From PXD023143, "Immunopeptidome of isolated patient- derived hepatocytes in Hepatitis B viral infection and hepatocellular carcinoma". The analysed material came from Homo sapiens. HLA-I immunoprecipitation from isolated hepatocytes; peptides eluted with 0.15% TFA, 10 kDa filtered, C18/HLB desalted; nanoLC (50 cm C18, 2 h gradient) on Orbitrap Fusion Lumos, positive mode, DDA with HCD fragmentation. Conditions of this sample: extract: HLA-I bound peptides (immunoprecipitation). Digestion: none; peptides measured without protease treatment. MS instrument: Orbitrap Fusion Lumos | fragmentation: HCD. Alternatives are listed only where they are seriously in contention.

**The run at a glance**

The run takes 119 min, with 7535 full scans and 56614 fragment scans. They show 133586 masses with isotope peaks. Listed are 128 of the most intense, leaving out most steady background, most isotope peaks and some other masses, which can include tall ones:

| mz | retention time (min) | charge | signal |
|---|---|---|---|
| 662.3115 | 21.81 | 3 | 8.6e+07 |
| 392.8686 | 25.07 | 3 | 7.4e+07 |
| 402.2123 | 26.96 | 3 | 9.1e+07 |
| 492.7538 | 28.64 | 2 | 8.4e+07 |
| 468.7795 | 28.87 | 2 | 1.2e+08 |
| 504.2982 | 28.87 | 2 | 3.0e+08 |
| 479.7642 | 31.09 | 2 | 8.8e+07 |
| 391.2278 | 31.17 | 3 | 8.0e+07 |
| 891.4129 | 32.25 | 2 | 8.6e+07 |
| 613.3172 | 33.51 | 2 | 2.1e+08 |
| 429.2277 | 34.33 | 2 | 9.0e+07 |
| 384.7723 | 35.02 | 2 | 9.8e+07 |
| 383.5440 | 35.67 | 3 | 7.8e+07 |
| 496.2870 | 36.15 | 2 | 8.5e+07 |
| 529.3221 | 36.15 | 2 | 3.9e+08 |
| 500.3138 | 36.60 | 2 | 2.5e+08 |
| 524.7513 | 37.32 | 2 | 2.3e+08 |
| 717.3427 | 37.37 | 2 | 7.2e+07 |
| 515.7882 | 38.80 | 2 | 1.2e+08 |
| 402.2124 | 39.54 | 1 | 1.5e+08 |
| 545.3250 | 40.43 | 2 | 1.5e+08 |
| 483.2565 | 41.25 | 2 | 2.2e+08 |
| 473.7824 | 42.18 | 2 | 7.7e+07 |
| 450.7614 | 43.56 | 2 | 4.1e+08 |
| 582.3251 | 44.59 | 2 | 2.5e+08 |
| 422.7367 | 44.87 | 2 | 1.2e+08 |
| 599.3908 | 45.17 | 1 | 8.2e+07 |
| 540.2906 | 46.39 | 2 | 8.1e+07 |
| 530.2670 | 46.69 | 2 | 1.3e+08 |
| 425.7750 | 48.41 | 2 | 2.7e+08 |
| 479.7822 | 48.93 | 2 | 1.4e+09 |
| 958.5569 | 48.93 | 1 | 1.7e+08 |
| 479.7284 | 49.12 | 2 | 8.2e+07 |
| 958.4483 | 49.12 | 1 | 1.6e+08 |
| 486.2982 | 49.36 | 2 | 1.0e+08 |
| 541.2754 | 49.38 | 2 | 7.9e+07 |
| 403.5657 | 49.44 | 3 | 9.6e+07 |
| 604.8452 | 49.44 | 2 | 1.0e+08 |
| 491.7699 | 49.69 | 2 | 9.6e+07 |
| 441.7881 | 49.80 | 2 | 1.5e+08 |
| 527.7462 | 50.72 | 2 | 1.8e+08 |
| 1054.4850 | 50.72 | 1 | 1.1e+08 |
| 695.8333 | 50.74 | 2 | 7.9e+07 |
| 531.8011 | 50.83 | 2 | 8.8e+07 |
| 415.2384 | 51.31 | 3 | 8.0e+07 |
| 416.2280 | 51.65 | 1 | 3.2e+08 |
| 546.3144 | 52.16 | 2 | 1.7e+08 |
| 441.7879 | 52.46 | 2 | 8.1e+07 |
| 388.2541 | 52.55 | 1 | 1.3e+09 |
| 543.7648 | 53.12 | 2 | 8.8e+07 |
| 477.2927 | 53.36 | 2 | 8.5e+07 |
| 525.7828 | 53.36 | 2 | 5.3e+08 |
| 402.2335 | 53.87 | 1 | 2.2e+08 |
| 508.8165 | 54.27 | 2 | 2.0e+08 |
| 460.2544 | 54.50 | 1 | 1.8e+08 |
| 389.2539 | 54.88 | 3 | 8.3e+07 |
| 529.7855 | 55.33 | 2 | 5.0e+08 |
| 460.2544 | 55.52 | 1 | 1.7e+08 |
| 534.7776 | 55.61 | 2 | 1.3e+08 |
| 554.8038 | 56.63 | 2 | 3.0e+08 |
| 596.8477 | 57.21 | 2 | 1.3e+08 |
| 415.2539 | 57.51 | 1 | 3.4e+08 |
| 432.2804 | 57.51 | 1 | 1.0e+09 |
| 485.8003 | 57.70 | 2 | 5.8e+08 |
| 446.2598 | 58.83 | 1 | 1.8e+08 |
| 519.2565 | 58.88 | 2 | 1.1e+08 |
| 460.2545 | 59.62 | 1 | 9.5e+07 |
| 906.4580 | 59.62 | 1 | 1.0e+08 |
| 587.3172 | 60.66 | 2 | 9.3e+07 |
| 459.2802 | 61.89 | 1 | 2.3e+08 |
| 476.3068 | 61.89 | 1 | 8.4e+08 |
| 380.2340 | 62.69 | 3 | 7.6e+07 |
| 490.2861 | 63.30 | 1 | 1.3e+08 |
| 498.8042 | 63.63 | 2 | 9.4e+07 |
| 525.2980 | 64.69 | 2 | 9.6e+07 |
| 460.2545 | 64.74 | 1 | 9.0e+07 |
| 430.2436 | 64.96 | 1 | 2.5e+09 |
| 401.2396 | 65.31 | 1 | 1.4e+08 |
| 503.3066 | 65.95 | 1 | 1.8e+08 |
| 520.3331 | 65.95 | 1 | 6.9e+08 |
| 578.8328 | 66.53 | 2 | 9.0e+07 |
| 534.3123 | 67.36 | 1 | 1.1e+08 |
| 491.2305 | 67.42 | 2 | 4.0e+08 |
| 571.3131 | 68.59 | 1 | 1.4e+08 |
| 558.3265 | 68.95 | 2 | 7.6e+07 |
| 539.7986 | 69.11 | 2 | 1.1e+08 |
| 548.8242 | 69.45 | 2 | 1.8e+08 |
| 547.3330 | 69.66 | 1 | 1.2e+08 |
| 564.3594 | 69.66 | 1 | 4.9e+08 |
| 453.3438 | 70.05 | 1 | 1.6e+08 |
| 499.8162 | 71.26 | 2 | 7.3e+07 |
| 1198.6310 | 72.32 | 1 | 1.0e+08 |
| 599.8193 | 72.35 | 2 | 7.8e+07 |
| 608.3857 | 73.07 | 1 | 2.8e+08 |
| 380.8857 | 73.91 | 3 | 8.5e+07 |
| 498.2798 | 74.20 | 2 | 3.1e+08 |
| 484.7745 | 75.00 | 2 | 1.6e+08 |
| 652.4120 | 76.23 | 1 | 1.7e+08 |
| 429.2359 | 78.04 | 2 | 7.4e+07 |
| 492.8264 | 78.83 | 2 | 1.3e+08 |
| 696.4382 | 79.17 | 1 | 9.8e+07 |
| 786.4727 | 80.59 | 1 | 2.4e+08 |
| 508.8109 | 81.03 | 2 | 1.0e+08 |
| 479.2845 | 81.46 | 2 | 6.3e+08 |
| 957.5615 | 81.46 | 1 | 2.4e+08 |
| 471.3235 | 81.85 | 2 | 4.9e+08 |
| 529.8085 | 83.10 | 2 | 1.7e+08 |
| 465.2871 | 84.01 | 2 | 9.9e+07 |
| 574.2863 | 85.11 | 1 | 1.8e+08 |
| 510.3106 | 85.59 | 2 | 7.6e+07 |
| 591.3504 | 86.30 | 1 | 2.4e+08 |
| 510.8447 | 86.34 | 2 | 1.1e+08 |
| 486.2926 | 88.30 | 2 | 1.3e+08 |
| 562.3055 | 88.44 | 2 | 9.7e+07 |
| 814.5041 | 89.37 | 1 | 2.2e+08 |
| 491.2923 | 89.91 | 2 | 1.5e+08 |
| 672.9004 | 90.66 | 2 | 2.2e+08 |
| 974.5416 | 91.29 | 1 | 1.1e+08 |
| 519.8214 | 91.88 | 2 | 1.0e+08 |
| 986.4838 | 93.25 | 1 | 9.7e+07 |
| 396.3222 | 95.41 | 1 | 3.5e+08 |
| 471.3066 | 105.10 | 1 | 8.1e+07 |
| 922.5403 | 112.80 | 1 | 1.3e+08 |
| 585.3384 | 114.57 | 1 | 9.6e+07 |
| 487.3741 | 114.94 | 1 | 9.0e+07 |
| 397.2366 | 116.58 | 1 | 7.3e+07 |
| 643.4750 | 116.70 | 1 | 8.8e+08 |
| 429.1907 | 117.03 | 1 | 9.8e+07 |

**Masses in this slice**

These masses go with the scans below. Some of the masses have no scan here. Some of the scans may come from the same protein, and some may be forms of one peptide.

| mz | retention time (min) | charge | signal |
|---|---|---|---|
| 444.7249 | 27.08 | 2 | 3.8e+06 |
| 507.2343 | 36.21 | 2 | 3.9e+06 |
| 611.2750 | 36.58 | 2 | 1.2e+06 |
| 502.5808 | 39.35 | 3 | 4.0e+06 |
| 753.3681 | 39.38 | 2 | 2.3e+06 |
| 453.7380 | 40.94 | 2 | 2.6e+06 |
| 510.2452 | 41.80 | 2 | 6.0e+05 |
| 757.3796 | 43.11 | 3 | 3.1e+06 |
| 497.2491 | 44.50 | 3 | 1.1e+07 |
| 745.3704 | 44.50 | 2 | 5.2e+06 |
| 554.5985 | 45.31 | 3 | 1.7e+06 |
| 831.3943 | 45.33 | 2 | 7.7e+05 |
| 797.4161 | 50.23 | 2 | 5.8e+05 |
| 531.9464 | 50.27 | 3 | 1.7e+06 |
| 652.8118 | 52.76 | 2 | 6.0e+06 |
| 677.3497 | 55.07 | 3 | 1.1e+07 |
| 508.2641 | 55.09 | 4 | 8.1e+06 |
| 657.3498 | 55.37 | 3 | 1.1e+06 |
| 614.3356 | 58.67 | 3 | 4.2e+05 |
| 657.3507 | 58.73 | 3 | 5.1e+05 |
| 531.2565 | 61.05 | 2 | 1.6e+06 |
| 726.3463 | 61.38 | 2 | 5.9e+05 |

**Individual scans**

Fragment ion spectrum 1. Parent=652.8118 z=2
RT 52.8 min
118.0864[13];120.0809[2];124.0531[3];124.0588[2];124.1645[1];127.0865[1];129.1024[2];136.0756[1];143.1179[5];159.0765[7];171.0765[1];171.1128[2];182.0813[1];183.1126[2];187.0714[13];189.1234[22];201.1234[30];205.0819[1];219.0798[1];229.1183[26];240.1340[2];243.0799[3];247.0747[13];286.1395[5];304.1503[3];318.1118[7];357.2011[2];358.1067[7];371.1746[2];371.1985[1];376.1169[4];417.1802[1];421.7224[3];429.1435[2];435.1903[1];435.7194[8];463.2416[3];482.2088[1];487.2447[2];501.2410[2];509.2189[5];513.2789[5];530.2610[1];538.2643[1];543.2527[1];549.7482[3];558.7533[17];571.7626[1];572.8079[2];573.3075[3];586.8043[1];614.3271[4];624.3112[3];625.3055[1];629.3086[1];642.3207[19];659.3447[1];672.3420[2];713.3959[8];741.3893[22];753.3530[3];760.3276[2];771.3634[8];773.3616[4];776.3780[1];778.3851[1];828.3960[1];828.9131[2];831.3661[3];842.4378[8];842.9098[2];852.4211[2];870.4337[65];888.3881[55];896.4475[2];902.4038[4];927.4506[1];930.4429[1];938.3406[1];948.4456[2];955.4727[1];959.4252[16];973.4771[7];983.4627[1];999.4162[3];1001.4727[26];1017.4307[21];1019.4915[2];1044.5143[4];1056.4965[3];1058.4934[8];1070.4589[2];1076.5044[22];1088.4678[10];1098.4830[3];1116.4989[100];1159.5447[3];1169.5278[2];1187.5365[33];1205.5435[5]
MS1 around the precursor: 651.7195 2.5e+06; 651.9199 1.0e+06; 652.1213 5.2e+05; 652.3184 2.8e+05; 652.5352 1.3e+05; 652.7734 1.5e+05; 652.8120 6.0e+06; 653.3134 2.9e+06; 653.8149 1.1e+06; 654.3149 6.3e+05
Peak assignments: 118.0864 [y1+ +V] | 189.1234 [y2+ +A] | 304.1503 [y3+ +D] | 435.1903 [y4+ +M] | 948.4456 [y8+] | 1019.4915 [y9+ +A] | 1076.5044 [y10+ +G] | 1205.5435 [y11+ +E] | 229.1183 [b2+ +VE] | 286.1395 [b3+ +G] | 513.2789 [b5+ +AR] | 642.3207 [b6+ +E] | 741.3893 [b7+ +V] | 371.1985 [b7++] | 870.4337 [b8+ +E] | 435.7194 [b8++] | 1001.4727 [b9+ +M] | 501.2410 [b9++] | 1116.4989 [b10+ +D] | 558.7533 [b10++] | 1187.5365 [b11+ +A] | 171.1128 [y2-H2O+] | 417.1802 [y4-H2O+] | 930.4429 [y8-H2O+] | 1058.4934 [y10-H2O+] | 624.3112 [b6-H2O+] | 852.4211 [b8-H2O+] | 983.4627 [b9-H2O+] | 1098.4830 [b10-H2O+] | 549.7482 [b10-H2O++] | 1169.5278 [b11-H2O+] | 201.1234 [a2+] | 614.3271 [a6+] | 713.3959 [a7+] | 842.4378 [a8+] | 973.4771 [a9+] | 1159.5447 [a11+] | 159.0765 [int. EG-CO] | 187.0714 [int. EG] | 219.0798 [int. MD-CO] | 247.0747 [int. MD] | 318.1118 [int. MDA] | 358.1067 [int. EMD-H2O] | 376.1169 [int. EMD]
Rank 1: VEGAREVEMDAV [firm, 99%]

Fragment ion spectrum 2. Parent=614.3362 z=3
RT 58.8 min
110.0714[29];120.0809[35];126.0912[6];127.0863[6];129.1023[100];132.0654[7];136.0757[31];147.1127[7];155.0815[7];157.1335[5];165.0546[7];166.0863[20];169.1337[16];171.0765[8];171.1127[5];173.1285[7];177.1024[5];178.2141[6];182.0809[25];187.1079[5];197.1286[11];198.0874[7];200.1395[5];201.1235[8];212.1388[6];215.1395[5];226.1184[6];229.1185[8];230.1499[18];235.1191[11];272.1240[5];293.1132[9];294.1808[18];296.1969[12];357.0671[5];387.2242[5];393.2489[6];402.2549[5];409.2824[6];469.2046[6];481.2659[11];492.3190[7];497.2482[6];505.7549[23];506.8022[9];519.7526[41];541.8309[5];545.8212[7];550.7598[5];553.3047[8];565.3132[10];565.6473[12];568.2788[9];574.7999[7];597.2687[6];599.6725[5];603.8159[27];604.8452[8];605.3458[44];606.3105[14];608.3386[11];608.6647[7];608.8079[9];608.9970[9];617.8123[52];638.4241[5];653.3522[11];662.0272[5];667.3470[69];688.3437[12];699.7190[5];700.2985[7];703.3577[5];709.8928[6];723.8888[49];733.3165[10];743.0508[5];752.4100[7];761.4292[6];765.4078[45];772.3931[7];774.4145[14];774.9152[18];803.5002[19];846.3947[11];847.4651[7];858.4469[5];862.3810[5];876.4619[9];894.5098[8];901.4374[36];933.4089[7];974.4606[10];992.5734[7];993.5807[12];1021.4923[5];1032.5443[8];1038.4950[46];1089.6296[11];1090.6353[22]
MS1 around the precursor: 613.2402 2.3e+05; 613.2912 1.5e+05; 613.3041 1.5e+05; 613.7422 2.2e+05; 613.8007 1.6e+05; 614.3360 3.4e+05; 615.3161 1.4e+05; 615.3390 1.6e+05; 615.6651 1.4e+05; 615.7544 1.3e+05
Peak assignments: 166.0863 [y1+ +F] | 294.1808 [y2+ +K] | 803.5002 [y7+] | 402.2549 [y7++] | 772.3931 [b7+] | 901.4374 [b8+ +E] | 1038.4950 [b9+ +H] | 519.7526 [b9++] | 568.2788 [b10++ +P] | 617.8123 [b11++ +V] | 667.3470 [b12++ +V] | 723.8888 [b13++ +L] | 774.4145 [b14++ +T] | 393.2489 [y7-H2O++] | 761.4292 [y13-H2O++] | 847.4651 [y15-H2O++] | 608.8079 [b11-H2O++] | 765.4078 [b14-H2O++] | 608.6647 [precursor-NH3+++] | 296.1969 [int. PVV] | 409.2824 [int. PVVL] | 638.4241 [int. PVVLTK] | 110.0714 [imm(H)] | 120.0809 [imm(F)] | 608.9970 [precursor-NH3+++ isotope] | 774.9152 [b14++ isotope]
Rank 1: EATRVSQEHPVVLTKF [firm, 99%]

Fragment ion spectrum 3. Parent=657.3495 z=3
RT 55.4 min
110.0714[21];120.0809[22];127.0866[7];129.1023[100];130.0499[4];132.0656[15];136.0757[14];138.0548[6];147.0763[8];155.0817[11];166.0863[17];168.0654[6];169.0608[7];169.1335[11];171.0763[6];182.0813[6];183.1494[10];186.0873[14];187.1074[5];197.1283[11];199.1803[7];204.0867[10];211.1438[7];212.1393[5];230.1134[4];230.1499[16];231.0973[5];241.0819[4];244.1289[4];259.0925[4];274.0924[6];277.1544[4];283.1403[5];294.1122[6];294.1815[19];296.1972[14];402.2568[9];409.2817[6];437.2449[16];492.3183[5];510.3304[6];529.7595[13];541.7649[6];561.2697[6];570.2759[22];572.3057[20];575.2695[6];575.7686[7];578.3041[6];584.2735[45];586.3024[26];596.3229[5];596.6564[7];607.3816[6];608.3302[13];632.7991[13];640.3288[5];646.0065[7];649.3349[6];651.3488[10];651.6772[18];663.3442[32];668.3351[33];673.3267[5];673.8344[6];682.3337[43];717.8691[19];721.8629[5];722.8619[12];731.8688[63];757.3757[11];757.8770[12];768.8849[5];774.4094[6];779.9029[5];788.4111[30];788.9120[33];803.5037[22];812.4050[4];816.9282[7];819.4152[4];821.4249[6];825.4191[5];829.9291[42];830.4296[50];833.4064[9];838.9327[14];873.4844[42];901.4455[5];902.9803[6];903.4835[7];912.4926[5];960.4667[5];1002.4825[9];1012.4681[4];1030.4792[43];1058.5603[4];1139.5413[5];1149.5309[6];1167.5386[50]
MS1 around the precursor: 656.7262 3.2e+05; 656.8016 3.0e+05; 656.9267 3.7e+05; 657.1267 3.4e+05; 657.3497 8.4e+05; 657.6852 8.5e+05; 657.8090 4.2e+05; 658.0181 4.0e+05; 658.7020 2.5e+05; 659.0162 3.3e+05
Relative to scan 2, this peptide measures about 129.04 Da heavier. Shared peaks include scan 2's y1+, y2+, y7+ and y7++. Shifted by that mass, divided by the ion's charge: that scan's b7+ to 901.4455 (b8+ here), b8+ to 1030.4792 (b9+ here), b9+ to 1167.5386 (b10+ here), b9++ to 584.2735 (b10++ here), b10++ to 632.7991 (b11++ here).
Peak assignments: 166.0863 [y1+ +F] | 294.1815 [y2+ +K] | 607.3816 [y5+ +VLT] | 803.5037 [y7+ +PV] | 402.2568 [y7++] | 259.0925 [b2+ +EE] | 901.4455 [b8+] | 1030.4792 [b9+ +E] | 1167.5386 [b10+ +H] | 584.2735 [b10++] | 632.7991 [b11++ +P] | 682.3337 [b12++ +V] | 731.8688 [b13++ +V] | 788.4111 [b14++ +L] | 838.9327 [b15++ +T] | 902.9803 [b16++ +K] | 277.1544 [y2-NH3+] | 912.4926 [y16-NH3++] | 241.0819 [b2-H2O+] | 668.3351 [b6-H2O+] | 1012.4681 [b9-H2O+] | 1149.5309 [b10-H2O+] | 575.2695 [b10-H2O++] | 673.3267 [b12-H2O++] | 722.8619 [b13-H2O++] | 779.9029 [b14-NH3++] | 829.9291 [b15-H2O++] | 231.0973 [a2+] | 1002.4825 [a9+] | 1139.5413 [a10+] | 651.3488 [precursor-H2O+++] | 651.6772 [precursor-NH3+++] | 169.1335 [int. PV-CO] | 187.1074 [int. VS] | 197.1283 [int. PV] | 212.1393 [int. TK-H2O] | 230.1499 [int. TK] | 296.1972 [int. PVV] | 409.2817 [int. PVVL] | 510.3304 [int. PVVLT] | 110.0714 [imm(H)] | 120.0809 [imm(F)] | 575.7686 [b10-H2O++ isotope] | 673.8344 [b12-H2O++ isotope] | 788.9120 [b14++ isotope] | 830.4296 [b15-H2O++ isotope] | 903.4835 [b16++ isotope]
Rank 1: EEATRVSQEHPVVLTKF [firm, 99%]

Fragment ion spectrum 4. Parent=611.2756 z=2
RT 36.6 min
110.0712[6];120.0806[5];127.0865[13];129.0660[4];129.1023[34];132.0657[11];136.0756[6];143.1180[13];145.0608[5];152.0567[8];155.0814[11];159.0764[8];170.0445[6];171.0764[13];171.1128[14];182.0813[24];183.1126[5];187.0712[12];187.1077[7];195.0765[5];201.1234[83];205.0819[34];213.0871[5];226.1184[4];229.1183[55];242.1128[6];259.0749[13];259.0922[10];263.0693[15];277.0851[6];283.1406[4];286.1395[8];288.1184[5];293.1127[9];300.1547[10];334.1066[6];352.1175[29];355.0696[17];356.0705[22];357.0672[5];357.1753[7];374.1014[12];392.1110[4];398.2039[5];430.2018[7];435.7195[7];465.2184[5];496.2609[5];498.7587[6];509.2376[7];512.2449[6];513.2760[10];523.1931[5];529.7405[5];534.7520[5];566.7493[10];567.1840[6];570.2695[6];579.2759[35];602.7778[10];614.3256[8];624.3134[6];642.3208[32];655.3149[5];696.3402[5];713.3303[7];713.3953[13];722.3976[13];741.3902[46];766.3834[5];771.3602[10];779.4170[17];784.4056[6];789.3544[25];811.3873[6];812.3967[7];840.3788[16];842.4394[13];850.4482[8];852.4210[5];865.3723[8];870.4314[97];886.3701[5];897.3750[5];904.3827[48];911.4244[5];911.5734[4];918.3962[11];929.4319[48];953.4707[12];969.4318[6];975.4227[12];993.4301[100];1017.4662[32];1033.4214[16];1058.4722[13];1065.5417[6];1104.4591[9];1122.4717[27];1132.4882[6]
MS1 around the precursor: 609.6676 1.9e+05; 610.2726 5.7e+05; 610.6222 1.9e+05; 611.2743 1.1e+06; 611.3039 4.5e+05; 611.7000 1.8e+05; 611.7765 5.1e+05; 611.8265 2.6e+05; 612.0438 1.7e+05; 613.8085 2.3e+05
Relative to scan 1, this peptide measures about 83.07 Da lighter. Shared peaks include scan 1's b2+, b3+, b5+, b6+, b7+, b8+ and b8++. Shifted by that mass: scan 1's y4+ to 352.1175 (y3+ here), y8+ to 865.3723 (y7+ here), y10+ to 993.4301 (y9+ here), y11+ to 1122.4717 (y10+ here).
Peak assignments: 205.0819 [y2+ +DA] | 352.1175 [y3+ +M[Oxidation]] | 865.3723 [y7+] | 993.4301 [y9+ +GA] | 1122.4717 [y10+ +E] | 229.1183 [b2+ +VE] | 286.1395 [b3+ +G] | 357.1753 [b4+ +A] | 513.2760 [b5+ +R] | 642.3208 [b6+ +E] | 741.3902 [b7+ +V] | 870.4314 [b8+ +E] | 435.7195 [b8++] | 1017.4662 [b9+ +M[Oxidation]] | 509.2376 [b9++] | 1132.4882 [b10+ +D] | 566.7493 [b10++] | 187.0712 [y2-H2O+] | 288.1184 [y3-CH4SO+] | 334.1066 [y3-H2O+] | 918.3962 [y8-H2O+] | 929.4319 [y9-CH4SO+] | 975.4227 [y9-H2O+] | 1058.4722 [y10-CH4SO+] | 1104.4591 [y10-H2O+] | 624.3134 [b6-H2O+] | 852.4210 [b8-H2O+] | 953.4707 [b9-CH4SO+] | 201.1234 [a2+] | 614.3256 [a6+] | 713.3953 [a7+] | 842.4394 [a8+] | 579.2759 [precursor-CH4SO++] | 129.0660 [int. GA] | 259.0749 [int. EM[Oxidation]-H2O] | 263.0693 [int. M[Oxidation]D] | 277.0851 [int. EM[Oxidation]] | 374.1014 [int. EM[Oxidation]D-H2O] | 392.1110 [int. EM[Oxidation]D]
Rank 1: VEGAREVEM[Oxidation]DA [firm, 99%]

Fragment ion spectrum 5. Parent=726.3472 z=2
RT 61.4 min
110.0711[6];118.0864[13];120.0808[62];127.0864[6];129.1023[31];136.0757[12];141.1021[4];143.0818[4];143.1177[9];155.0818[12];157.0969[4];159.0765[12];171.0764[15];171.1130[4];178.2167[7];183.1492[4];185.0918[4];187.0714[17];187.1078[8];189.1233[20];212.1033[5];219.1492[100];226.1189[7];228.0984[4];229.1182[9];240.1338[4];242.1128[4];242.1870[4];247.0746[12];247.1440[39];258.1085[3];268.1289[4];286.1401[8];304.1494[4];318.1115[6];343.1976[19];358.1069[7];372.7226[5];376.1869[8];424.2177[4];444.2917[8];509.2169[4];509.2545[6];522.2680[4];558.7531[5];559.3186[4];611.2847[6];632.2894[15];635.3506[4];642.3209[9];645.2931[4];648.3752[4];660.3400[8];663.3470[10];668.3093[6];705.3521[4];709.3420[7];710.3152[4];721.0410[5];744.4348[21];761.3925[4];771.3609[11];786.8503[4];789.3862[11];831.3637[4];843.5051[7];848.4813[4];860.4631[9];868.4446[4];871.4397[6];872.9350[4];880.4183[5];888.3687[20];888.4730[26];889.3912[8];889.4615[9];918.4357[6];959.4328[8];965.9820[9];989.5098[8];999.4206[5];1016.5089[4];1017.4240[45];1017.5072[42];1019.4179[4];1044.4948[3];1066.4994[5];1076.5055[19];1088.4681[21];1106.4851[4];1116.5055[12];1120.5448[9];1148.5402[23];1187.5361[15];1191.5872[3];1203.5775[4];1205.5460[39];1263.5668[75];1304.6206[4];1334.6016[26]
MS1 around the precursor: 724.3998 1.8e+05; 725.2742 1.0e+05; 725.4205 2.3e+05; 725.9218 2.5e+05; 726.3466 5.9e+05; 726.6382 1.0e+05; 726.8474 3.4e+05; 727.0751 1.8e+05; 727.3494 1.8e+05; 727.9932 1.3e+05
Relative to scan 1, the neutral mass is about 147.07 Da heavier. Shared peaks include scan 1's y1+, y2+, y3+, y10+ and y11+. Shifted by that mass, divided by the ion's charge: that scan's b2+ to 376.1869 (b3+ here), b5+ to 660.3400 (b6+ here), b6+ to 789.3862 (b7+ here), b8+ to 1017.5072 (b9+ here), b8++ to 509.2545 (b9++ here).
Peak assignments: 118.0864 [y1+ +V] | 189.1233 [y2+ +A] | 304.1494 [y3+ +D] | 1076.5055 [y10+] | 1205.5460 [y11+ +E] | 1304.6206 [y12+ +V] | 247.1440 [b2+ +FV] | 376.1869 [b3+ +E] | 660.3400 [b6+ +GAR] | 789.3862 [b7+ +E] | 1017.5072 [b9+ +VE] | 509.2545 [b9++] | 1148.5402 [b10+ +M] | 1263.5668 [b11+ +D] | 632.2894 [b11++] | 1334.6016 [b12+ +A] | 171.1130 [y2-H2O+] | 286.1401 [y3-H2O+] | 645.2931 [y6-H2O+] | 1187.5361 [y11-H2O+] | 871.4397 [b8-NH3+] | 219.1492 [a2+] | 761.3925 [a7+] | 989.5098 [a9+] | 1120.5448 [a10+] | 159.0765 [int. EG-CO] | 187.0714 [int. EG] | 229.1182 [int. VE] | 247.0746 [int. MD] | 258.1085 [int. EGA] | 318.1115 [int. MDA] | 120.0808 [imm(F)]
Rank 1: FVEGAREVEMDAV [firm, 99%]

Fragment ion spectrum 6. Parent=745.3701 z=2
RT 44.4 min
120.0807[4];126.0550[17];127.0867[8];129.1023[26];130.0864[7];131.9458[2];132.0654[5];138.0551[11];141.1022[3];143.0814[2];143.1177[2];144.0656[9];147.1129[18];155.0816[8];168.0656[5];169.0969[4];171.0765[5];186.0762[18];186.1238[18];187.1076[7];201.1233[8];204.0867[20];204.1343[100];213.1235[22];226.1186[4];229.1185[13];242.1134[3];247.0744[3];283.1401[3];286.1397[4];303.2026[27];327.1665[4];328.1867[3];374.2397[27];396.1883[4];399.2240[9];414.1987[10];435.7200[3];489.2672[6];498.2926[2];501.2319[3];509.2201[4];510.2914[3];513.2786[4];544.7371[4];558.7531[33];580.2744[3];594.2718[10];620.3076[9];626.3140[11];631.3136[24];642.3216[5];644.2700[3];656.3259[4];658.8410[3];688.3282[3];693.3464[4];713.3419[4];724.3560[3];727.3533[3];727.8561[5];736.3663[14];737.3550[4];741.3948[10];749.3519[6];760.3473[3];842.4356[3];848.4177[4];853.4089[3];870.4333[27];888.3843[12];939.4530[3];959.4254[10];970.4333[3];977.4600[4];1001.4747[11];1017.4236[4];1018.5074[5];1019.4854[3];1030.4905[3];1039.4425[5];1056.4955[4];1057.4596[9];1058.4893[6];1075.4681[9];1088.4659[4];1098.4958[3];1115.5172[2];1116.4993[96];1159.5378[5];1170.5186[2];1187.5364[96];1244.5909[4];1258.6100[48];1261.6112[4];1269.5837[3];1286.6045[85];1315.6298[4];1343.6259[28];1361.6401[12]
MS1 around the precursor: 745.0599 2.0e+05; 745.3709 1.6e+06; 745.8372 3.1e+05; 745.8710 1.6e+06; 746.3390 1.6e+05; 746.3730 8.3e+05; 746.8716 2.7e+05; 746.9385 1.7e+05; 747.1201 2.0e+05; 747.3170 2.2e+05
Relative to scan 1, the neutral mass is about 185.12 Da heavier. The peaks in common include that scan's b6+, b7+, b8+, b8++, b9+, b10+, b10++ and b11+. Shifted by that mass: that scan's y1+ to 303.2026 (y3+ here), y2+ to 374.2397 (y4+ here), y3+ to 489.2672 (y5+ here), y4+ to 620.3076 (y6+ here), y10+ to 1261.6112 (y12+ here).
Peak assignments: 147.1129 [y1+ +K] | 204.1343 [y2+ +G] | 303.2026 [y3+ +V] | 374.2397 [y4+ +A] | 489.2672 [y5+ +D] | 620.3076 [y6+ +M] | 749.3519 [y7+ +E] | 848.4177 [y8+ +V] | 977.4600 [y9+ +E] | 1261.6112 [y12+ +GAR] | 631.3136 [y12++] | 229.1185 [b2+ +VE] | 286.1397 [b3+ +G] | 513.2786 [b5+ +AR] | 642.3216 [b6+ +E] | 741.3948 [b7+ +V] | 870.4333 [b8+ +E] | 435.7200 [b8++] | 1001.4747 [b9+ +M] | 1116.4993 [b10+ +D] | 558.7531 [b10++] | 1187.5364 [b11+ +A] | 594.2718 [b11++] | 1286.6045 [b12+ +V] | 1343.6259 [b13+ +G] | 129.1023 [y1-H2O+] | 130.0864 [y1-NH3+] | 186.1238 [y2-H2O+] | 187.1076 [y2-NH3+] | 1244.5909 [y12-NH3+] | 724.3560 [b7-NH3+] | 853.4089 [b8-NH3+] | 1098.4958 [b10-H2O+] | 1170.5186 [b11-NH3+] | 1269.5837 [b12-NH3+] | 201.1233 [a2+] | 842.4356 [a8+] | 1159.5378 [a11+] | 1258.6100 [a12+] | 1315.6298 [a13+] | 736.3663 [precursor-H2O++] | 247.0744 [int. MD]
Rank 1: VEGAREVEMDAVGK [firm, 99%]

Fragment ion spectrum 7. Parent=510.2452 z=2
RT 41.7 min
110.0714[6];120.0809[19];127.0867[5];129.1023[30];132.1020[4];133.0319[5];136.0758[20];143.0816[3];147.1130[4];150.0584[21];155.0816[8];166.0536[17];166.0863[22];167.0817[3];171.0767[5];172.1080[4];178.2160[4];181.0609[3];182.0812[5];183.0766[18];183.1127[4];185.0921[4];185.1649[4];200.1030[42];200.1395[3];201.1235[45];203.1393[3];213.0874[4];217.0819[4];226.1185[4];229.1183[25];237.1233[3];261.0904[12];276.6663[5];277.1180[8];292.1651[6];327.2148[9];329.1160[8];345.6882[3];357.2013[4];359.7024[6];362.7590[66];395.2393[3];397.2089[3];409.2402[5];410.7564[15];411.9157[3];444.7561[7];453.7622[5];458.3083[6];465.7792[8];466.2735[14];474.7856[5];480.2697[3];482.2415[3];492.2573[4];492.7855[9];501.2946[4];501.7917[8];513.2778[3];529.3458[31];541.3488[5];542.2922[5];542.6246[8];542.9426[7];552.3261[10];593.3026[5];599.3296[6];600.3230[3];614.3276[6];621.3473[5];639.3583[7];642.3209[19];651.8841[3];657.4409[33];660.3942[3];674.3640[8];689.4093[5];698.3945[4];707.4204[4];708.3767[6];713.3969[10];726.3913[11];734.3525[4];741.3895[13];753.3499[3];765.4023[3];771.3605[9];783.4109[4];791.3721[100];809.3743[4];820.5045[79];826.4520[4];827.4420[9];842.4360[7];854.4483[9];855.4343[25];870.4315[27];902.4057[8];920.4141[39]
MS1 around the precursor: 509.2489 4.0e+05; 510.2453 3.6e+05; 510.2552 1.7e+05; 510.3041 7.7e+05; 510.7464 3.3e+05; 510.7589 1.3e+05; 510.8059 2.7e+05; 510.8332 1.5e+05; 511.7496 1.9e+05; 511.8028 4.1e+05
Relative to scan 1, this peptide measures about 285.13 Da lighter. Shared peaks include that scan's b2+, b5+, b6+, b7+ and b8+. Moved by the same mass: scan 1's y4+ to 150.0584 (y1+ here), y9+ to 734.3525 (y6+ here), y10+ to 791.3721 (y7+ here), y11+ to 920.4141 (y8+ here).
Peak assignments: 150.0584 [y1+ +M] | 734.3525 [y6+] | 791.3721 [y7+ +G] | 920.4141 [y8+ +E] | 229.1183 [b2+ +VE] | 513.2778 [b5+ +GAR] | 642.3209 [b6+ +E] | 741.3895 [b7+ +V] | 870.4315 [b8+ +E] | 261.0904 [y2-H2O+] | 902.4057 [y8-H2O+] | 201.1235 [a2+] | 614.3276 [a6+] | 713.3969 [a7+] | 842.4360 [a8+]
Rank 1: VEGAREVEM [firm, 99%]
Probably co-isolated: AQYKARVAL (2+, m/z 510.30): 132.1020 [y1+] | 200.1030 [b2+] | 203.1393 [y2+] | 458.3083 [y4+] | 529.3458 [y5+] | 657.4409 [y6+] | 820.5045 [y7+]

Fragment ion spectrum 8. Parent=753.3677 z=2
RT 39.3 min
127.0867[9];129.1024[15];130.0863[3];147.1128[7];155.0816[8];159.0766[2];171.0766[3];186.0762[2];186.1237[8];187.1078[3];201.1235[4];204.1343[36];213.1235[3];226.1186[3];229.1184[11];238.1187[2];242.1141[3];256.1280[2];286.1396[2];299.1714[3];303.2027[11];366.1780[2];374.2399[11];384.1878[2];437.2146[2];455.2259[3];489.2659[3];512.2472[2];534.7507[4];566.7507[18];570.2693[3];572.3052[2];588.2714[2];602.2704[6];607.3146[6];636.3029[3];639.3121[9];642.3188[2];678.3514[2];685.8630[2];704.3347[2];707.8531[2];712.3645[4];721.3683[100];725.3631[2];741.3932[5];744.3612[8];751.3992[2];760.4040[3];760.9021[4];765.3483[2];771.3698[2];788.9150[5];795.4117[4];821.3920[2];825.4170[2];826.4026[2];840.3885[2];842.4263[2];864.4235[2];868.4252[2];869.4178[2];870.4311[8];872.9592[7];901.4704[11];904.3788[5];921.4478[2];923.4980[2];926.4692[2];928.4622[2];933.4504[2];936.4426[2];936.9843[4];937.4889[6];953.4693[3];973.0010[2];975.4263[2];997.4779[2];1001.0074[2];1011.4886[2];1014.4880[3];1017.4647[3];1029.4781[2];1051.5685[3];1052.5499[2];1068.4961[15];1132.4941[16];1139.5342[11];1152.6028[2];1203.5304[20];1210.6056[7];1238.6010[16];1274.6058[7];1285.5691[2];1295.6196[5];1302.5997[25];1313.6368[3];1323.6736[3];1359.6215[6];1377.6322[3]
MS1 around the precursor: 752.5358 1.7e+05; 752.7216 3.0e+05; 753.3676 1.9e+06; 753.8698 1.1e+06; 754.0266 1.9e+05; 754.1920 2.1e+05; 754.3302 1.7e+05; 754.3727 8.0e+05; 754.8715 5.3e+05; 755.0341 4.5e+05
Against scan 6, this peptide measures about 16.00 Da heavier. Recurring here: scan 6's b6+, b7+, b8+, y1+, y2+, y3+, y4+ and y5+. Moved by the same mass, divided by the ion's charge: that scan's b9+ to 1017.4647, b10+ to 1132.4941, b10++ to 566.7507, b11+ to 1203.5304, b11++ to 602.2704.
Peak assignments: 147.1128 [y1+ +K] | 204.1343 [y2+ +G] | 303.2027 [y3+ +V] | 374.2399 [y4+ +A] | 489.2659 [y5+ +D] | 636.3029 [y6+ +M[Oxidation]] | 765.3483 [y7+ +E] | 639.3121 [y12++] | 229.1184 [b2+ +VE] | 286.1396 [b3+ +G] | 642.3188 [b6+ +ARE] | 741.3932 [b7+ +V] | 870.4311 [b8+ +E] | 1017.4647 [b9+ +M[Oxidation]] | 1132.4941 [b10+ +D] | 566.7507 [b10++] | 1203.5304 [b11+ +A] | 602.2704 [b11++] | 1302.5997 [b12+ +V] | 1359.6215 [b13+ +G] | 129.1024 [y1-H2O+] | 130.0863 [y1-NH3+] | 186.1237 [y2-H2O+] | 187.1078 [y2-NH3+] | 572.3052 [y6-CH4SO+] | 607.3146 [y12-CH4SO++] | 953.4693 [b9-CH4SO+] | 1068.4961 [b10-CH4SO+] | 1139.5342 [b11-CH4SO+] | 1238.6010 [b12-CH4SO+] | 1285.5691 [b12-NH3+] | 1295.6196 [b13-CH4SO+] | 201.1235 [a2+] | 1274.6058 [a12+] | 721.3683 [precursor-CH4SO++] | 744.3612 [precursor-H2O++]
Rank 1: VEGAREVEM[Oxidation]DAVGK [firm, 99%]

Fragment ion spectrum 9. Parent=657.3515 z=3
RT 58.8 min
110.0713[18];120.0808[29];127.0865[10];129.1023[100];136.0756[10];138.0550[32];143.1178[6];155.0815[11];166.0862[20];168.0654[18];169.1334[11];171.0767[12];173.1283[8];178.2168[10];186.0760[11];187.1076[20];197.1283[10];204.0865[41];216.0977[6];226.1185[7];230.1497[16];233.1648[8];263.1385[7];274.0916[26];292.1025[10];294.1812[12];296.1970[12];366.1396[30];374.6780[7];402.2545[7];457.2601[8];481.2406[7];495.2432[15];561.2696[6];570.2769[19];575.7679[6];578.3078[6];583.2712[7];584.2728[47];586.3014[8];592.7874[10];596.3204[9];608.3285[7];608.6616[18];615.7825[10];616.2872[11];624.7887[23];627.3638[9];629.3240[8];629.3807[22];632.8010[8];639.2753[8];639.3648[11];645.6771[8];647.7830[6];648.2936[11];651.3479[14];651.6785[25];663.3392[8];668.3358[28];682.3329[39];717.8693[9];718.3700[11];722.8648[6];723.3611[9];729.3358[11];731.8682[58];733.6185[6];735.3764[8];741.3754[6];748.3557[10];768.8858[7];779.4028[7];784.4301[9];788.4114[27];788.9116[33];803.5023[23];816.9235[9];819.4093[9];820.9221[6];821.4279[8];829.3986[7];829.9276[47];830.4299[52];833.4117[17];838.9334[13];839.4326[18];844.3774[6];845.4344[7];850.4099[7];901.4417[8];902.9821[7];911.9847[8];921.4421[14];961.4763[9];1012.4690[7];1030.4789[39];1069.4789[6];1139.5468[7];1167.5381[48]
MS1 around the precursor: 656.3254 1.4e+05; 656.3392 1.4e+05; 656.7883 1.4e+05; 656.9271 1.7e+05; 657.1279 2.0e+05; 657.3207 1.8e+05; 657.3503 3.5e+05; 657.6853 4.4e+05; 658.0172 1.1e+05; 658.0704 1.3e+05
The same precursor as scan 3, but 3 min later. Shared peaks include scan 3's b13++, b14++, b15++, b16++, y1+, y2+, y7+ and y7++.
Peak assignments: 166.0862 [y1+ +F] | 294.1812 [y2+ +K] | 803.5023 [y7+] | 402.2545 [y7++] | 901.4417 [b8+] | 1030.4789 [b9+ +E] | 1167.5381 [b10+ +H] | 584.2728 [b10++] | 632.8010 [b11++ +P] | 682.3329 [b12++ +V] | 731.8682 [b13++ +V] | 788.4114 [b14++ +L] | 838.9334 [b15++ +T] | 902.9821 [b16++ +K] | 668.3358 [b6-H2O+] | 1012.4690 [b9-H2O+] | 722.8648 [b13-H2O++] | 723.3611 [b13-NH3++] | 779.4028 [b14-H2O++] | 829.9276 [b15-H2O++] | 1139.5468 [a10+] | 651.3479 [precursor-H2O+++] | 651.6785 [precursor-NH3+++] | 296.1970 [int. PVV] | 110.0713 [imm(H)] | 120.0808 [imm(F)] | 788.9116 [b14++ isotope] | 830.4299 [b15-H2O++ isotope] | 839.4326 [b15++ isotope]
Rank 1: EEATRVSQEHPVVLTKF [firm, 99%]

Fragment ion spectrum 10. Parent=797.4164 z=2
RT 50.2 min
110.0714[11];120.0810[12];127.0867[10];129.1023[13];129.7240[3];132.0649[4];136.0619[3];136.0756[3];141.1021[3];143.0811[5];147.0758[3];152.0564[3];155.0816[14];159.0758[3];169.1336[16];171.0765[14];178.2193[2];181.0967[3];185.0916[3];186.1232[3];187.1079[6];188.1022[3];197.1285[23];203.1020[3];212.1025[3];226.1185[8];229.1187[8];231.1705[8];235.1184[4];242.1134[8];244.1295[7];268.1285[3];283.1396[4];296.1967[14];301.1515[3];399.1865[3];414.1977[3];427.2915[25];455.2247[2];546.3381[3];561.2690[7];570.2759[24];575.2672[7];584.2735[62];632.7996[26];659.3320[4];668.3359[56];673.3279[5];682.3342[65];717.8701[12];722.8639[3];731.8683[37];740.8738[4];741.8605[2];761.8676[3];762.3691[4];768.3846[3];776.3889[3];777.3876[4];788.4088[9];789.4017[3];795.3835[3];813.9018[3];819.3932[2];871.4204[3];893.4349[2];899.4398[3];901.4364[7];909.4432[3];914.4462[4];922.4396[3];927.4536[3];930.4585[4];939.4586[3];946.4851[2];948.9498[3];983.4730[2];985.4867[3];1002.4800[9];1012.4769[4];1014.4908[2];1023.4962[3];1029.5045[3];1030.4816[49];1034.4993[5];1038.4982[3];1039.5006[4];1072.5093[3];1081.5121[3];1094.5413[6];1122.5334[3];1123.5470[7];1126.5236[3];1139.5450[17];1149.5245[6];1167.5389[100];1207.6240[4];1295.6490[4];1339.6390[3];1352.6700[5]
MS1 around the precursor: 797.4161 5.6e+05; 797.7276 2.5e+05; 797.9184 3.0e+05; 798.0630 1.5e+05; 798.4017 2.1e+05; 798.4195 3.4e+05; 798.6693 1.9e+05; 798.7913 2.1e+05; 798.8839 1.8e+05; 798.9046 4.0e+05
Compared with scan 3, this peptide measures about 376.21 Da lighter. Shared peaks include scan 3's b8+, b9+, b10+, b10++, b11++, b12++ and b13++. Shifted by that mass: scan 3's y5+ to 231.1705 (y2+ here), y7+ to 427.2915 (y4+ here).
Peak assignments: 231.1705 [y2+ +VL] | 427.2915 [y4+ +PV] | 901.4364 [b8+] | 1030.4816 [b9+ +E] | 1167.5389 [b10+ +H] | 584.2735 [b10++] | 632.7996 [b11++ +P] | 682.3342 [b12++ +V] | 731.8683 [b13++ +V] | 668.3359 [b6-H2O+] | 1012.4769 [b9-H2O+] | 1149.5245 [b10-H2O+] | 575.2672 [b10-H2O++] | 673.3279 [b12-H2O++] | 722.8639 [b13-H2O++] | 1002.4800 [a9+] | 1139.5450 [a10+] | 788.4088 [precursor-H2O++] | 169.1336 [int. PV-CO] | 187.1079 [int. VS] | 197.1285 [int. PV] | 235.1184 [int. HP] | 296.1967 [int. PVV] | 110.0714 [imm(H)]
Rank 1: EEATRVSQEHPVVL [good, 90%]

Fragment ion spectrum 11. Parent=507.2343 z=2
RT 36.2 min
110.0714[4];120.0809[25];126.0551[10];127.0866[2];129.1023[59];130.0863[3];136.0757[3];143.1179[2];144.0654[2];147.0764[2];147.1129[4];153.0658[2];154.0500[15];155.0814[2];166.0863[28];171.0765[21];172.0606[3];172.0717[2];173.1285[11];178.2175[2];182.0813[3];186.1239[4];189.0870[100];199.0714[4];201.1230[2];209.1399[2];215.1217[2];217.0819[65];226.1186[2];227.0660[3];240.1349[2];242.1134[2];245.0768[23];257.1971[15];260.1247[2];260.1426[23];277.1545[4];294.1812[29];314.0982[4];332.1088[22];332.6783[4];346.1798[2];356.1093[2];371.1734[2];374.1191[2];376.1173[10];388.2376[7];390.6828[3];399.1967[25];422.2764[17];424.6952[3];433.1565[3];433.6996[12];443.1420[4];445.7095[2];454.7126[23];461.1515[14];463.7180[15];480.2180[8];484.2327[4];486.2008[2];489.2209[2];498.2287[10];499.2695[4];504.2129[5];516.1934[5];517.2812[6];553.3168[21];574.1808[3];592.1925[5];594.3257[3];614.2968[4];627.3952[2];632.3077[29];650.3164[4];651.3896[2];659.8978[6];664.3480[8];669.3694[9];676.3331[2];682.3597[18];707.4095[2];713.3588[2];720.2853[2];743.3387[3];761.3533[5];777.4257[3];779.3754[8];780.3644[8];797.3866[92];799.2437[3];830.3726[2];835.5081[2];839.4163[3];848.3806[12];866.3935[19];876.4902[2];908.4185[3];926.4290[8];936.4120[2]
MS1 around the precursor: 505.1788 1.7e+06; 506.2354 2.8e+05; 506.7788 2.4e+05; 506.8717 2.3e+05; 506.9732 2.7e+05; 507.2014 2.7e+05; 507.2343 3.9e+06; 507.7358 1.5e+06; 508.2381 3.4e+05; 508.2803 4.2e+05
Peak assignments: 166.0863 [y1+ +F] | 294.1812 [y2+ +K] | 422.2764 [y3+ +K] | 553.3168 [y4+ +M] | 682.3597 [y5+ +E] | 797.3866 [y6+ +D] | 399.1967 [y6++] | 926.4290 [y7+ +E] | 463.7180 [y7++] | 217.0819 [b2+ +SE] | 332.1088 [b3+ +D] | 461.1515 [b4+ +E] | 592.1925 [b5+ +M] | 720.2853 [b6+ +K] | 848.3806 [b7+ +K] | 424.6952 [b7++] | 277.1545 [y2-NH3+] | 664.3480 [y5-H2O+] | 332.6783 [y5-H2O++] | 779.3754 [y6-H2O+] | 780.3644 [y6-NH3+] | 390.6828 [y6-NH3++] | 908.4185 [y7-H2O+] | 454.7126 [y7-H2O++] | 199.0714 [b2-H2O+] | 314.0982 [b3-H2O+] | 443.1420 [b4-H2O+] | 574.1808 [b5-H2O+] | 830.3726 [b7-H2O+] | 189.0870 [a2+] | 433.1565 [a4+] | 498.2287 [precursor-H2O++] | 227.0660 [int. ED-H2O] | 245.0768 [int. ED] | 257.1971 [int. KK] | 260.1426 [int. MK] | 356.1093 [int. EDE-H2O] | 374.1191 [int. EDE] | 376.1173 [int. DEM] | 388.2376 [int. MKK] | 504.2129 [int. DEMK] | 517.2812 [int. EMKK] | 120.0809 [imm(F)]
Rank 1: SEDEMKKF [firm, 99%]

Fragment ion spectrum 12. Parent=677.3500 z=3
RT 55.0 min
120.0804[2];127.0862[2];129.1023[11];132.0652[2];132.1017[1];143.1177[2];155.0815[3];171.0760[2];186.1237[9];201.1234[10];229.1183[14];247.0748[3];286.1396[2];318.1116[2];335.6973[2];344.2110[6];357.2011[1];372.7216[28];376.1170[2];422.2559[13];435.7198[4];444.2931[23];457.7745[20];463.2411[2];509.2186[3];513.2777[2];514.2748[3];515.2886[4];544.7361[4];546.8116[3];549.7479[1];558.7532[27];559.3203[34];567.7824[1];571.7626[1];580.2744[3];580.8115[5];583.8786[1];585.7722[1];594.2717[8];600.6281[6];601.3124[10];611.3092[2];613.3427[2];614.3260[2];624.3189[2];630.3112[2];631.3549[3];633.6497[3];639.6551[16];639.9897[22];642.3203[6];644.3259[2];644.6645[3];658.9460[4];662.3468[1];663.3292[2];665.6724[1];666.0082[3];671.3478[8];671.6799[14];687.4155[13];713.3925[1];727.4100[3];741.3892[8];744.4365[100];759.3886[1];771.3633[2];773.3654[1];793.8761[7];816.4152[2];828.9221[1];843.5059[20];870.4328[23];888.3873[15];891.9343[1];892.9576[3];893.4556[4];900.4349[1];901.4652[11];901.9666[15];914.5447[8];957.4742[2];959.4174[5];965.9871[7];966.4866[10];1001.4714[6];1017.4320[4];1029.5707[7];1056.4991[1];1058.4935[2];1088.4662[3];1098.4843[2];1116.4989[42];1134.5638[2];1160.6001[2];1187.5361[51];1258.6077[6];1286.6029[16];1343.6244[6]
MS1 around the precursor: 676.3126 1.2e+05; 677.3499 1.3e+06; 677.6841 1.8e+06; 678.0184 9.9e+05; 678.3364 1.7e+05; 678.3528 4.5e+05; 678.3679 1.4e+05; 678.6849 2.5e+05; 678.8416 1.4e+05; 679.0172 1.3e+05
Relative to scan 6, this peptide measures about 540.30 Da heavier. Shared peaks include scan 6's b8++, b9+, b10+, b10++, b11+, b11++, b12+ and b13+. Moved by the same mass: scan 6's y1+ to 687.4155 (y6+ here), y2+ to 744.4365 (y7+ here), y3+ to 843.5059 (y8+ here), y4+ to 914.5447 (y9+ here), y5+ to 1029.5707 (y10+ here).
Peak assignments: 132.1017 [y1+ +I] | 444.2931 [y4+ +GRV] | 559.3203 [y5+ +D] | 687.4155 [y6+ +K] | 344.2110 [y6++] | 744.4365 [y7+ +G] | 372.7216 [y7++] | 843.5059 [y8+ +V] | 422.2559 [y8++] | 914.5447 [y9+ +A] | 457.7745 [y9++] | 1029.5707 [y10+ +D] | 515.2886 [y10++] | 1160.6001 [y11+ +M] | 580.8115 [y11++] | 759.3886 [y14++ +EVE] | 901.4652 [y17++ +GAR] | 601.3124 [y17+++] | 965.9871 [y18++ +E] | 644.3259 [y18+++] | 229.1183 [b2+ +VE] | 286.1396 [b3+ +G] | 513.2777 [b5+ +AR] | 642.3203 [b6+ +E] | 741.3892 [b7+ +V] | 870.4328 [b8+ +E] | 435.7198 [b8++] | 1001.4714 [b9+ +M] | 1116.4989 [b10+ +D] | 558.7532 [b10++] | 1187.5361 [b11+ +A] | 594.2717 [b11++] | 1286.6029 [b12+ +V] | 1343.6244 [b13+ +G] | 793.8761 [b15++ +KD] | 900.4349 [b17++ +GR] | 335.6973 [y6-NH3++] | 727.4100 [y7-NH3+] | 828.9221 [y15-NH3++] | 892.9576 [y17-NH3++] | 957.4742 [y18-NH3++] | 1098.4843 [b10-H2O+] | 549.7479 [b10-H2O++] | 891.9343 [b17-NH3++] | 201.1234 [a2+] | 614.3260 [a6+] | 713.3925 [a7+] | 1258.6077 [a12+] | 671.3478 [precursor-H2O+++] | 671.6799 [precursor-NH3+++] | 186.1237 [int. GK] | 247.0748 [int. MD] | 318.1116 [int. MDA] | 376.1170 [int. EMD] | 644.6645 [y18+++ isotope] | 893.4556 [y17-NH3++ isotope] | 901.9666 [y17++ isotope] | 966.4866 [y18++ isotope]
Rank 1: VEGAREVEMDAVGKDGRVI [firm, 99%]

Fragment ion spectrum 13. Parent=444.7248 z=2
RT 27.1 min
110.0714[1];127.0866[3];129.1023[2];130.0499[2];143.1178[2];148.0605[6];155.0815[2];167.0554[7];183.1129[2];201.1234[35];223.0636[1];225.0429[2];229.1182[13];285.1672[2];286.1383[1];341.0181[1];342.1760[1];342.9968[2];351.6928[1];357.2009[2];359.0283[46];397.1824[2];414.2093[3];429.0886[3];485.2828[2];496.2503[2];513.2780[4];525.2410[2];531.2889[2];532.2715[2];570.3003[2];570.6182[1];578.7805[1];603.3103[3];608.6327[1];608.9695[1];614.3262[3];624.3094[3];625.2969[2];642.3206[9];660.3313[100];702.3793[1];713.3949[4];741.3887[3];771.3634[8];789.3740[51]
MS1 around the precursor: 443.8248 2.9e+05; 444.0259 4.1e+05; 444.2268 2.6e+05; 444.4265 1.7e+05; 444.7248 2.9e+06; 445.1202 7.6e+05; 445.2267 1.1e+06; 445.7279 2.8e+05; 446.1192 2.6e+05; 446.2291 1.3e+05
Relative to scan 7, this peptide measures about 131.04 Da lighter. The peaks in common include scan 7's b2+, b5+, b6+ and b7+. Shifted by that mass: that scan's y6+ to 603.3103 (y5+ here), y7+ to 660.3313 (y6+ here), y8+ to 789.3740 (y7+ here).
Peak assignments: 148.0605 [y1+ +E] | 532.2715 [y4+ +REV] | 603.3103 [y5+ +A] | 660.3313 [y6+ +G] | 789.3740 [y7+ +E] | 229.1182 [b2+ +VE] | 286.1383 [b3+ +G] | 513.2780 [b5+ +AR] | 642.3206 [b6+ +E] | 741.3887 [b7+ +V] | 130.0499 [y1-H2O+] | 771.3634 [y7-H2O+] | 496.2503 [b5-NH3+] | 624.3094 [b6-H2O+] | 625.2969 [b6-NH3+] | 201.1234 [a2+] | 485.2828 [a5+] | 614.3262 [a6+] | 713.3949 [a7+] | 285.1672 [int. GAR] | 414.2093 [int. EGAR]
Rank 1: VEGAREVE [firm, 98%]

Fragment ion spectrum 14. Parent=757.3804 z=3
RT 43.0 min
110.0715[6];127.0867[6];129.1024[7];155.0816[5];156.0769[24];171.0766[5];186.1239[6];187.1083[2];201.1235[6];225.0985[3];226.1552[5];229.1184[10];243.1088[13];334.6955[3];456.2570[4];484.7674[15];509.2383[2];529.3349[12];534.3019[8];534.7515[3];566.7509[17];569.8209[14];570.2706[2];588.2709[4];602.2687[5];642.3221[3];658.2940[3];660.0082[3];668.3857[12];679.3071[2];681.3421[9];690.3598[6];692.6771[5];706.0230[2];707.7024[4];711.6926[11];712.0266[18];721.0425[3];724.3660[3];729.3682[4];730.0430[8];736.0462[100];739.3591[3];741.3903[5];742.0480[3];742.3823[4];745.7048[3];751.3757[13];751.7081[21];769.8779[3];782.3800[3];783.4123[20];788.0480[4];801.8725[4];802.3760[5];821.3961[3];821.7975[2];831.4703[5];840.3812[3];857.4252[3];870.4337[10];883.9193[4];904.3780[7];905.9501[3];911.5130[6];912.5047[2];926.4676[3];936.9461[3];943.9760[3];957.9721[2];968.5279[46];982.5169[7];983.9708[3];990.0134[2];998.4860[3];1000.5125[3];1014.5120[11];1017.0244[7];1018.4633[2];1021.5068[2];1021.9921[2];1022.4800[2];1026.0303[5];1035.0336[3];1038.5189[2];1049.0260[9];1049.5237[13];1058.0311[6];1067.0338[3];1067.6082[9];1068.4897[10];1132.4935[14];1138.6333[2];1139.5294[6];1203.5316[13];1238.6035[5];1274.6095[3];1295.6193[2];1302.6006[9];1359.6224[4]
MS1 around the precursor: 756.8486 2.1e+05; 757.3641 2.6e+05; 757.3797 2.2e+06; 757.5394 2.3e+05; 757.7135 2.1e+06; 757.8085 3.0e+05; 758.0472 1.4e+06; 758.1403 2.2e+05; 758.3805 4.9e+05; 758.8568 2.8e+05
Relative to scan 8, the neutral mass is about 764.40 Da heavier. The peaks in common include scan 8's b7+, b8+, b10+, b10++, b11+, b11++, b12+ and b13+. Moved by the same mass, divided by the ion's charge: that scan's y1+ to 911.5130 (y8+ here), y2+ to 968.5279 (y9+ here), y4+ to 1138.6333 (y11+ here), y12++ to 1021.5068 (y19++ here).
Peak assignments: 156.0769 [y1+ +H] | 243.1088 [y2+ +S] | 668.3857 [y6+] | 334.6955 [y6++] | 783.4123 [y7+ +D] | 911.5130 [y8+ +K] | 456.2570 [y8++] | 968.5279 [y9+ +G] | 484.7674 [y9++] | 534.3019 [y10++ +V] | 1138.6333 [y11+ +A] | 569.8209 [y11++] | 1021.5068 [y19++] | 681.3421 [y19+++] | 229.1184 [b2+ +VE] | 642.3221 [b6+] | 741.3903 [b7+ +V] | 870.4337 [b8+ +E] | 509.2383 [b9++ +M[Oxidation]] | 1132.4935 [b10+ +D] | 566.7509 [b10++] | 1203.5316 [b11+ +A] | 602.2687 [b11++] | 1302.6006 [b12+ +V] | 1359.6224 [b13+ +G] | 801.8725 [b15++ +KD] | 957.9721 [b18++ +GRV] | 1014.5120 [b19++ +I] | 1058.0311 [b20++ +S] | 225.0985 [y2-H2O+] | 724.3660 [b7-NH3+] | 1068.4897 [b10-CH4SO+] | 1139.5294 [b11-CH4SO+] | 1238.6035 [b12-CH4SO+] | 1295.6193 [b13-CH4SO+] | 1049.0260 [b20-H2O++] | 1049.5237 [b20-NH3++] | 201.1235 [a2+] | 1274.6095 [a12+] | 736.0462 [precursor-CH4SO+++] | 751.3757 [precursor-H2O+++] | 751.7081 [precursor-NH3+++] | 186.1239 [int. GK] | 110.0715 [imm(H)] | 802.3760 [b15++ isotope]
Rank 1: VEGAREVEM[Oxidation]DAVGKDGRVISH [firm, 99%]

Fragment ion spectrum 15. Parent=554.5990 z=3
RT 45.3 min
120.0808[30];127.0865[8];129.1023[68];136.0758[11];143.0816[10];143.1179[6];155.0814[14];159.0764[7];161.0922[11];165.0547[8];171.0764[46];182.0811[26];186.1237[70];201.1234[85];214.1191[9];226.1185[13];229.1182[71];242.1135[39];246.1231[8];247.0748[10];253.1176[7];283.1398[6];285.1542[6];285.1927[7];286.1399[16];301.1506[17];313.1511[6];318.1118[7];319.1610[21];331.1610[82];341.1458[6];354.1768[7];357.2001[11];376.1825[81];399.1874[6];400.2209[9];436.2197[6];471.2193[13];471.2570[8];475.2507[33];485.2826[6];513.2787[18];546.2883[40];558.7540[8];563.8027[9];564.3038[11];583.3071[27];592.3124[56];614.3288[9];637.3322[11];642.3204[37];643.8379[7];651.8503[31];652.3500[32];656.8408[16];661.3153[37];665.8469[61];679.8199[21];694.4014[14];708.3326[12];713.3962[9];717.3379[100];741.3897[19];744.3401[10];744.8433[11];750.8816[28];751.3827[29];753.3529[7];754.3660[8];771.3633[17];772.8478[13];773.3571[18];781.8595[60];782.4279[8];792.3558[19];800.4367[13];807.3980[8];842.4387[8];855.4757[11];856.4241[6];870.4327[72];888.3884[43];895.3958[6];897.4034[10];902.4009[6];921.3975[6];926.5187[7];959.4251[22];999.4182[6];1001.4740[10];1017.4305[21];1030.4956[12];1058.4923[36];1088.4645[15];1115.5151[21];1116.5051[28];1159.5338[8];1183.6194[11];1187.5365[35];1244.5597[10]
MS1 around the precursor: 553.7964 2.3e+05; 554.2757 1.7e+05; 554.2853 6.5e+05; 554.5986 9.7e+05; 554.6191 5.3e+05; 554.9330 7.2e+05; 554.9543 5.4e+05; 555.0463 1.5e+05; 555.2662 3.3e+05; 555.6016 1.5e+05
Against scan 6, this peptide measures about 172.05 Da heavier. Shared peaks include scan 6's b5+, b6+, b7+, b8+, b9+, b10+, b10++ and b11+. Moved by the same mass: scan 6's y1+ to 319.1610 (y3+ here), y2+ to 376.1825 (y4+ here), y3+ to 475.2507 (y5+ here), y4+ to 546.2883 (y6+ here), y5+ to 661.3153 (y7+ here).
Peak assignments: 319.1610 [y3+ +KDG] | 376.1825 [y4+ +G] | 475.2507 [y5+ +V] | 546.2883 [y6+ +A] | 661.3153 [y7+ +D] | 331.1610 [y7++] | 792.3558 [y8+ +M] | 921.3975 [y9+ +E] | 717.3379 [y14++] | 781.8595 [y15++ +E] | 229.1182 [b2+ +VE] | 286.1399 [b3+ +G] | 513.2787 [b5+ +AR] | 642.3204 [b6+ +E] | 741.3897 [b7+ +V] | 870.4327 [b8+ +E] | 1001.4740 [b9+ +M] | 1116.5051 [b10+ +D] | 558.7540 [b10++] | 1187.5365 [b11+ +A] | 301.1506 [y3-H2O+] | 679.8199 [y13-H2O++] | 708.3326 [y14-H2O++] | 772.8478 [y15-H2O++] | 313.1511 [b6-NH3++] | 201.1234 [a2+] | 485.2826 [a5+] | 614.3288 [a6+] | 713.3962 [a7+] | 842.4387 [a8+] | 1159.5338 [a11+] | 186.1237 [int. GK] | 247.0748 [int. MD] | 285.1927 [int. VGK] | 318.1118 [int. MDA] | 400.2209 [int. VGKD]
Rank 1: VEGAREVEMDAVGKDG [firm, 99%]

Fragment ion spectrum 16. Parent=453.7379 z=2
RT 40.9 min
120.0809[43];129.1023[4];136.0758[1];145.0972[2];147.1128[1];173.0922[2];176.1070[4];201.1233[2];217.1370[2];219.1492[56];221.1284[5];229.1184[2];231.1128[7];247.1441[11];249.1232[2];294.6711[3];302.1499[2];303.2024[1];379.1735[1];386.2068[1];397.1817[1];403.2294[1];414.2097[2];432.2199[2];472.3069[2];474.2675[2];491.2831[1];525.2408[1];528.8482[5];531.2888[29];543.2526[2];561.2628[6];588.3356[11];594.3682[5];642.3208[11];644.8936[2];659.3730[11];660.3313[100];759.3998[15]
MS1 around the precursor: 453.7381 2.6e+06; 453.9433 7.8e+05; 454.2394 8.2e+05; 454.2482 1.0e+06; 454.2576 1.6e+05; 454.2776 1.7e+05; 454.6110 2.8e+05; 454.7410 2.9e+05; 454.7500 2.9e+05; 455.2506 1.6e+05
Compared with scan 5, the neutral mass is about 545.22 Da lighter. Shared peaks include that scan's b2+. Moved by the same mass: scan 5's y10+ to 531.2888 (y5+ here), y11+ to 660.3313 (y6+ here), y12+ to 759.3998 (y7+ here).
Peak assignments: 403.2294 [y3+ +REV] | 474.2675 [y4+ +A] | 531.2888 [y5+ +G] | 660.3313 [y6+ +E] | 759.3998 [y7+ +V] | 247.1441 [b2+ +FV] | 229.1184 [y2-H2O+] | 386.2068 [y3-NH3+] | 642.3208 [y6-H2O+] | 219.1492 [a2+] | 414.2097 [int. EGAR] | 120.0809 [imm(F)]
Rank 1: FVEGAREV [firm, 99%]
Probably co-isolated: FTAPSTVGK (2+, m/z 454.25): 147.1128 [y1+] | 249.1232 [b2+] | 303.2024 [y3+] | 491.2831 [y5+] | 588.3356 [y6+] | 659.3730 [y7+]

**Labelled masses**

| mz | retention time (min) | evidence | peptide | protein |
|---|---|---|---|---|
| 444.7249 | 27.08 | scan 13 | VEGAREVE | CPS1 |
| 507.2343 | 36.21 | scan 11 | SEDEMKKF | CPS1 |
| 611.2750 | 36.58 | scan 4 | VEGAREVEM[Oxidation]DA | CPS1 |
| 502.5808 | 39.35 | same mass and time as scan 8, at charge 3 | VEGAREVEM[Oxidation]DAVGK | CPS1 |
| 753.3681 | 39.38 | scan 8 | VEGAREVEM[Oxidation]DAVGK | CPS1 |
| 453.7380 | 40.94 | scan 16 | FVEGAREV | CPS1 |
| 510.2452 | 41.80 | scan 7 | VEGAREVEM | CPS1 |
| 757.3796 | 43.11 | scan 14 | VEGAREVEM[Oxidation]DAVGKDGRVISH | CPS1 |
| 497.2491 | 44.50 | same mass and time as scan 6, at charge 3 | VEGAREVEMDAVGK | CPS1 |
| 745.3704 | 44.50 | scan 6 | VEGAREVEMDAVGK | CPS1 |
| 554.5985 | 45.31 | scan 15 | VEGAREVEMDAVGKDG | CPS1 |
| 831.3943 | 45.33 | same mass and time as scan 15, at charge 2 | VEGAREVEMDAVGKDG | CPS1 |
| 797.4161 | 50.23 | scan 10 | EEATRVSQEHPVVL | CPS1 |
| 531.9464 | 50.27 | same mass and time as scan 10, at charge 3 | EEATRVSQEHPVVL | CPS1 |
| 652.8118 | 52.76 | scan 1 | VEGAREVEMDAV | CPS1 |
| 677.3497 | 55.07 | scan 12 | VEGAREVEMDAVGKDGRVI | CPS1 |
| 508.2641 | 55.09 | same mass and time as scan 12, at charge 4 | VEGAREVEMDAVGKDGRVI | CPS1 |
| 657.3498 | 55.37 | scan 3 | EEATRVSQEHPVVLTKF | CPS1 |
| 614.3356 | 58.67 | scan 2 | EATRVSQEHPVVLTKF | CPS1 |
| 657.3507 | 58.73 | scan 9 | EEATRVSQEHPVVLTKF | CPS1 |
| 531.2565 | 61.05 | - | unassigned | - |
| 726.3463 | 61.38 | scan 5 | FVEGAREVEMDAV | CPS1 |

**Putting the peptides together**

- Scans 1, 2, 3, 4, 5, 6, 7, 8, 9, 10, 11, 12, 13, 14, 15 and 16: 14 peptides of Carbamoyl-phosphate synthase [ammonia], mitochondrial (CPS1, P31327). These scans cover residues 1144-1151 and 1153-1190 of its 1500 residues.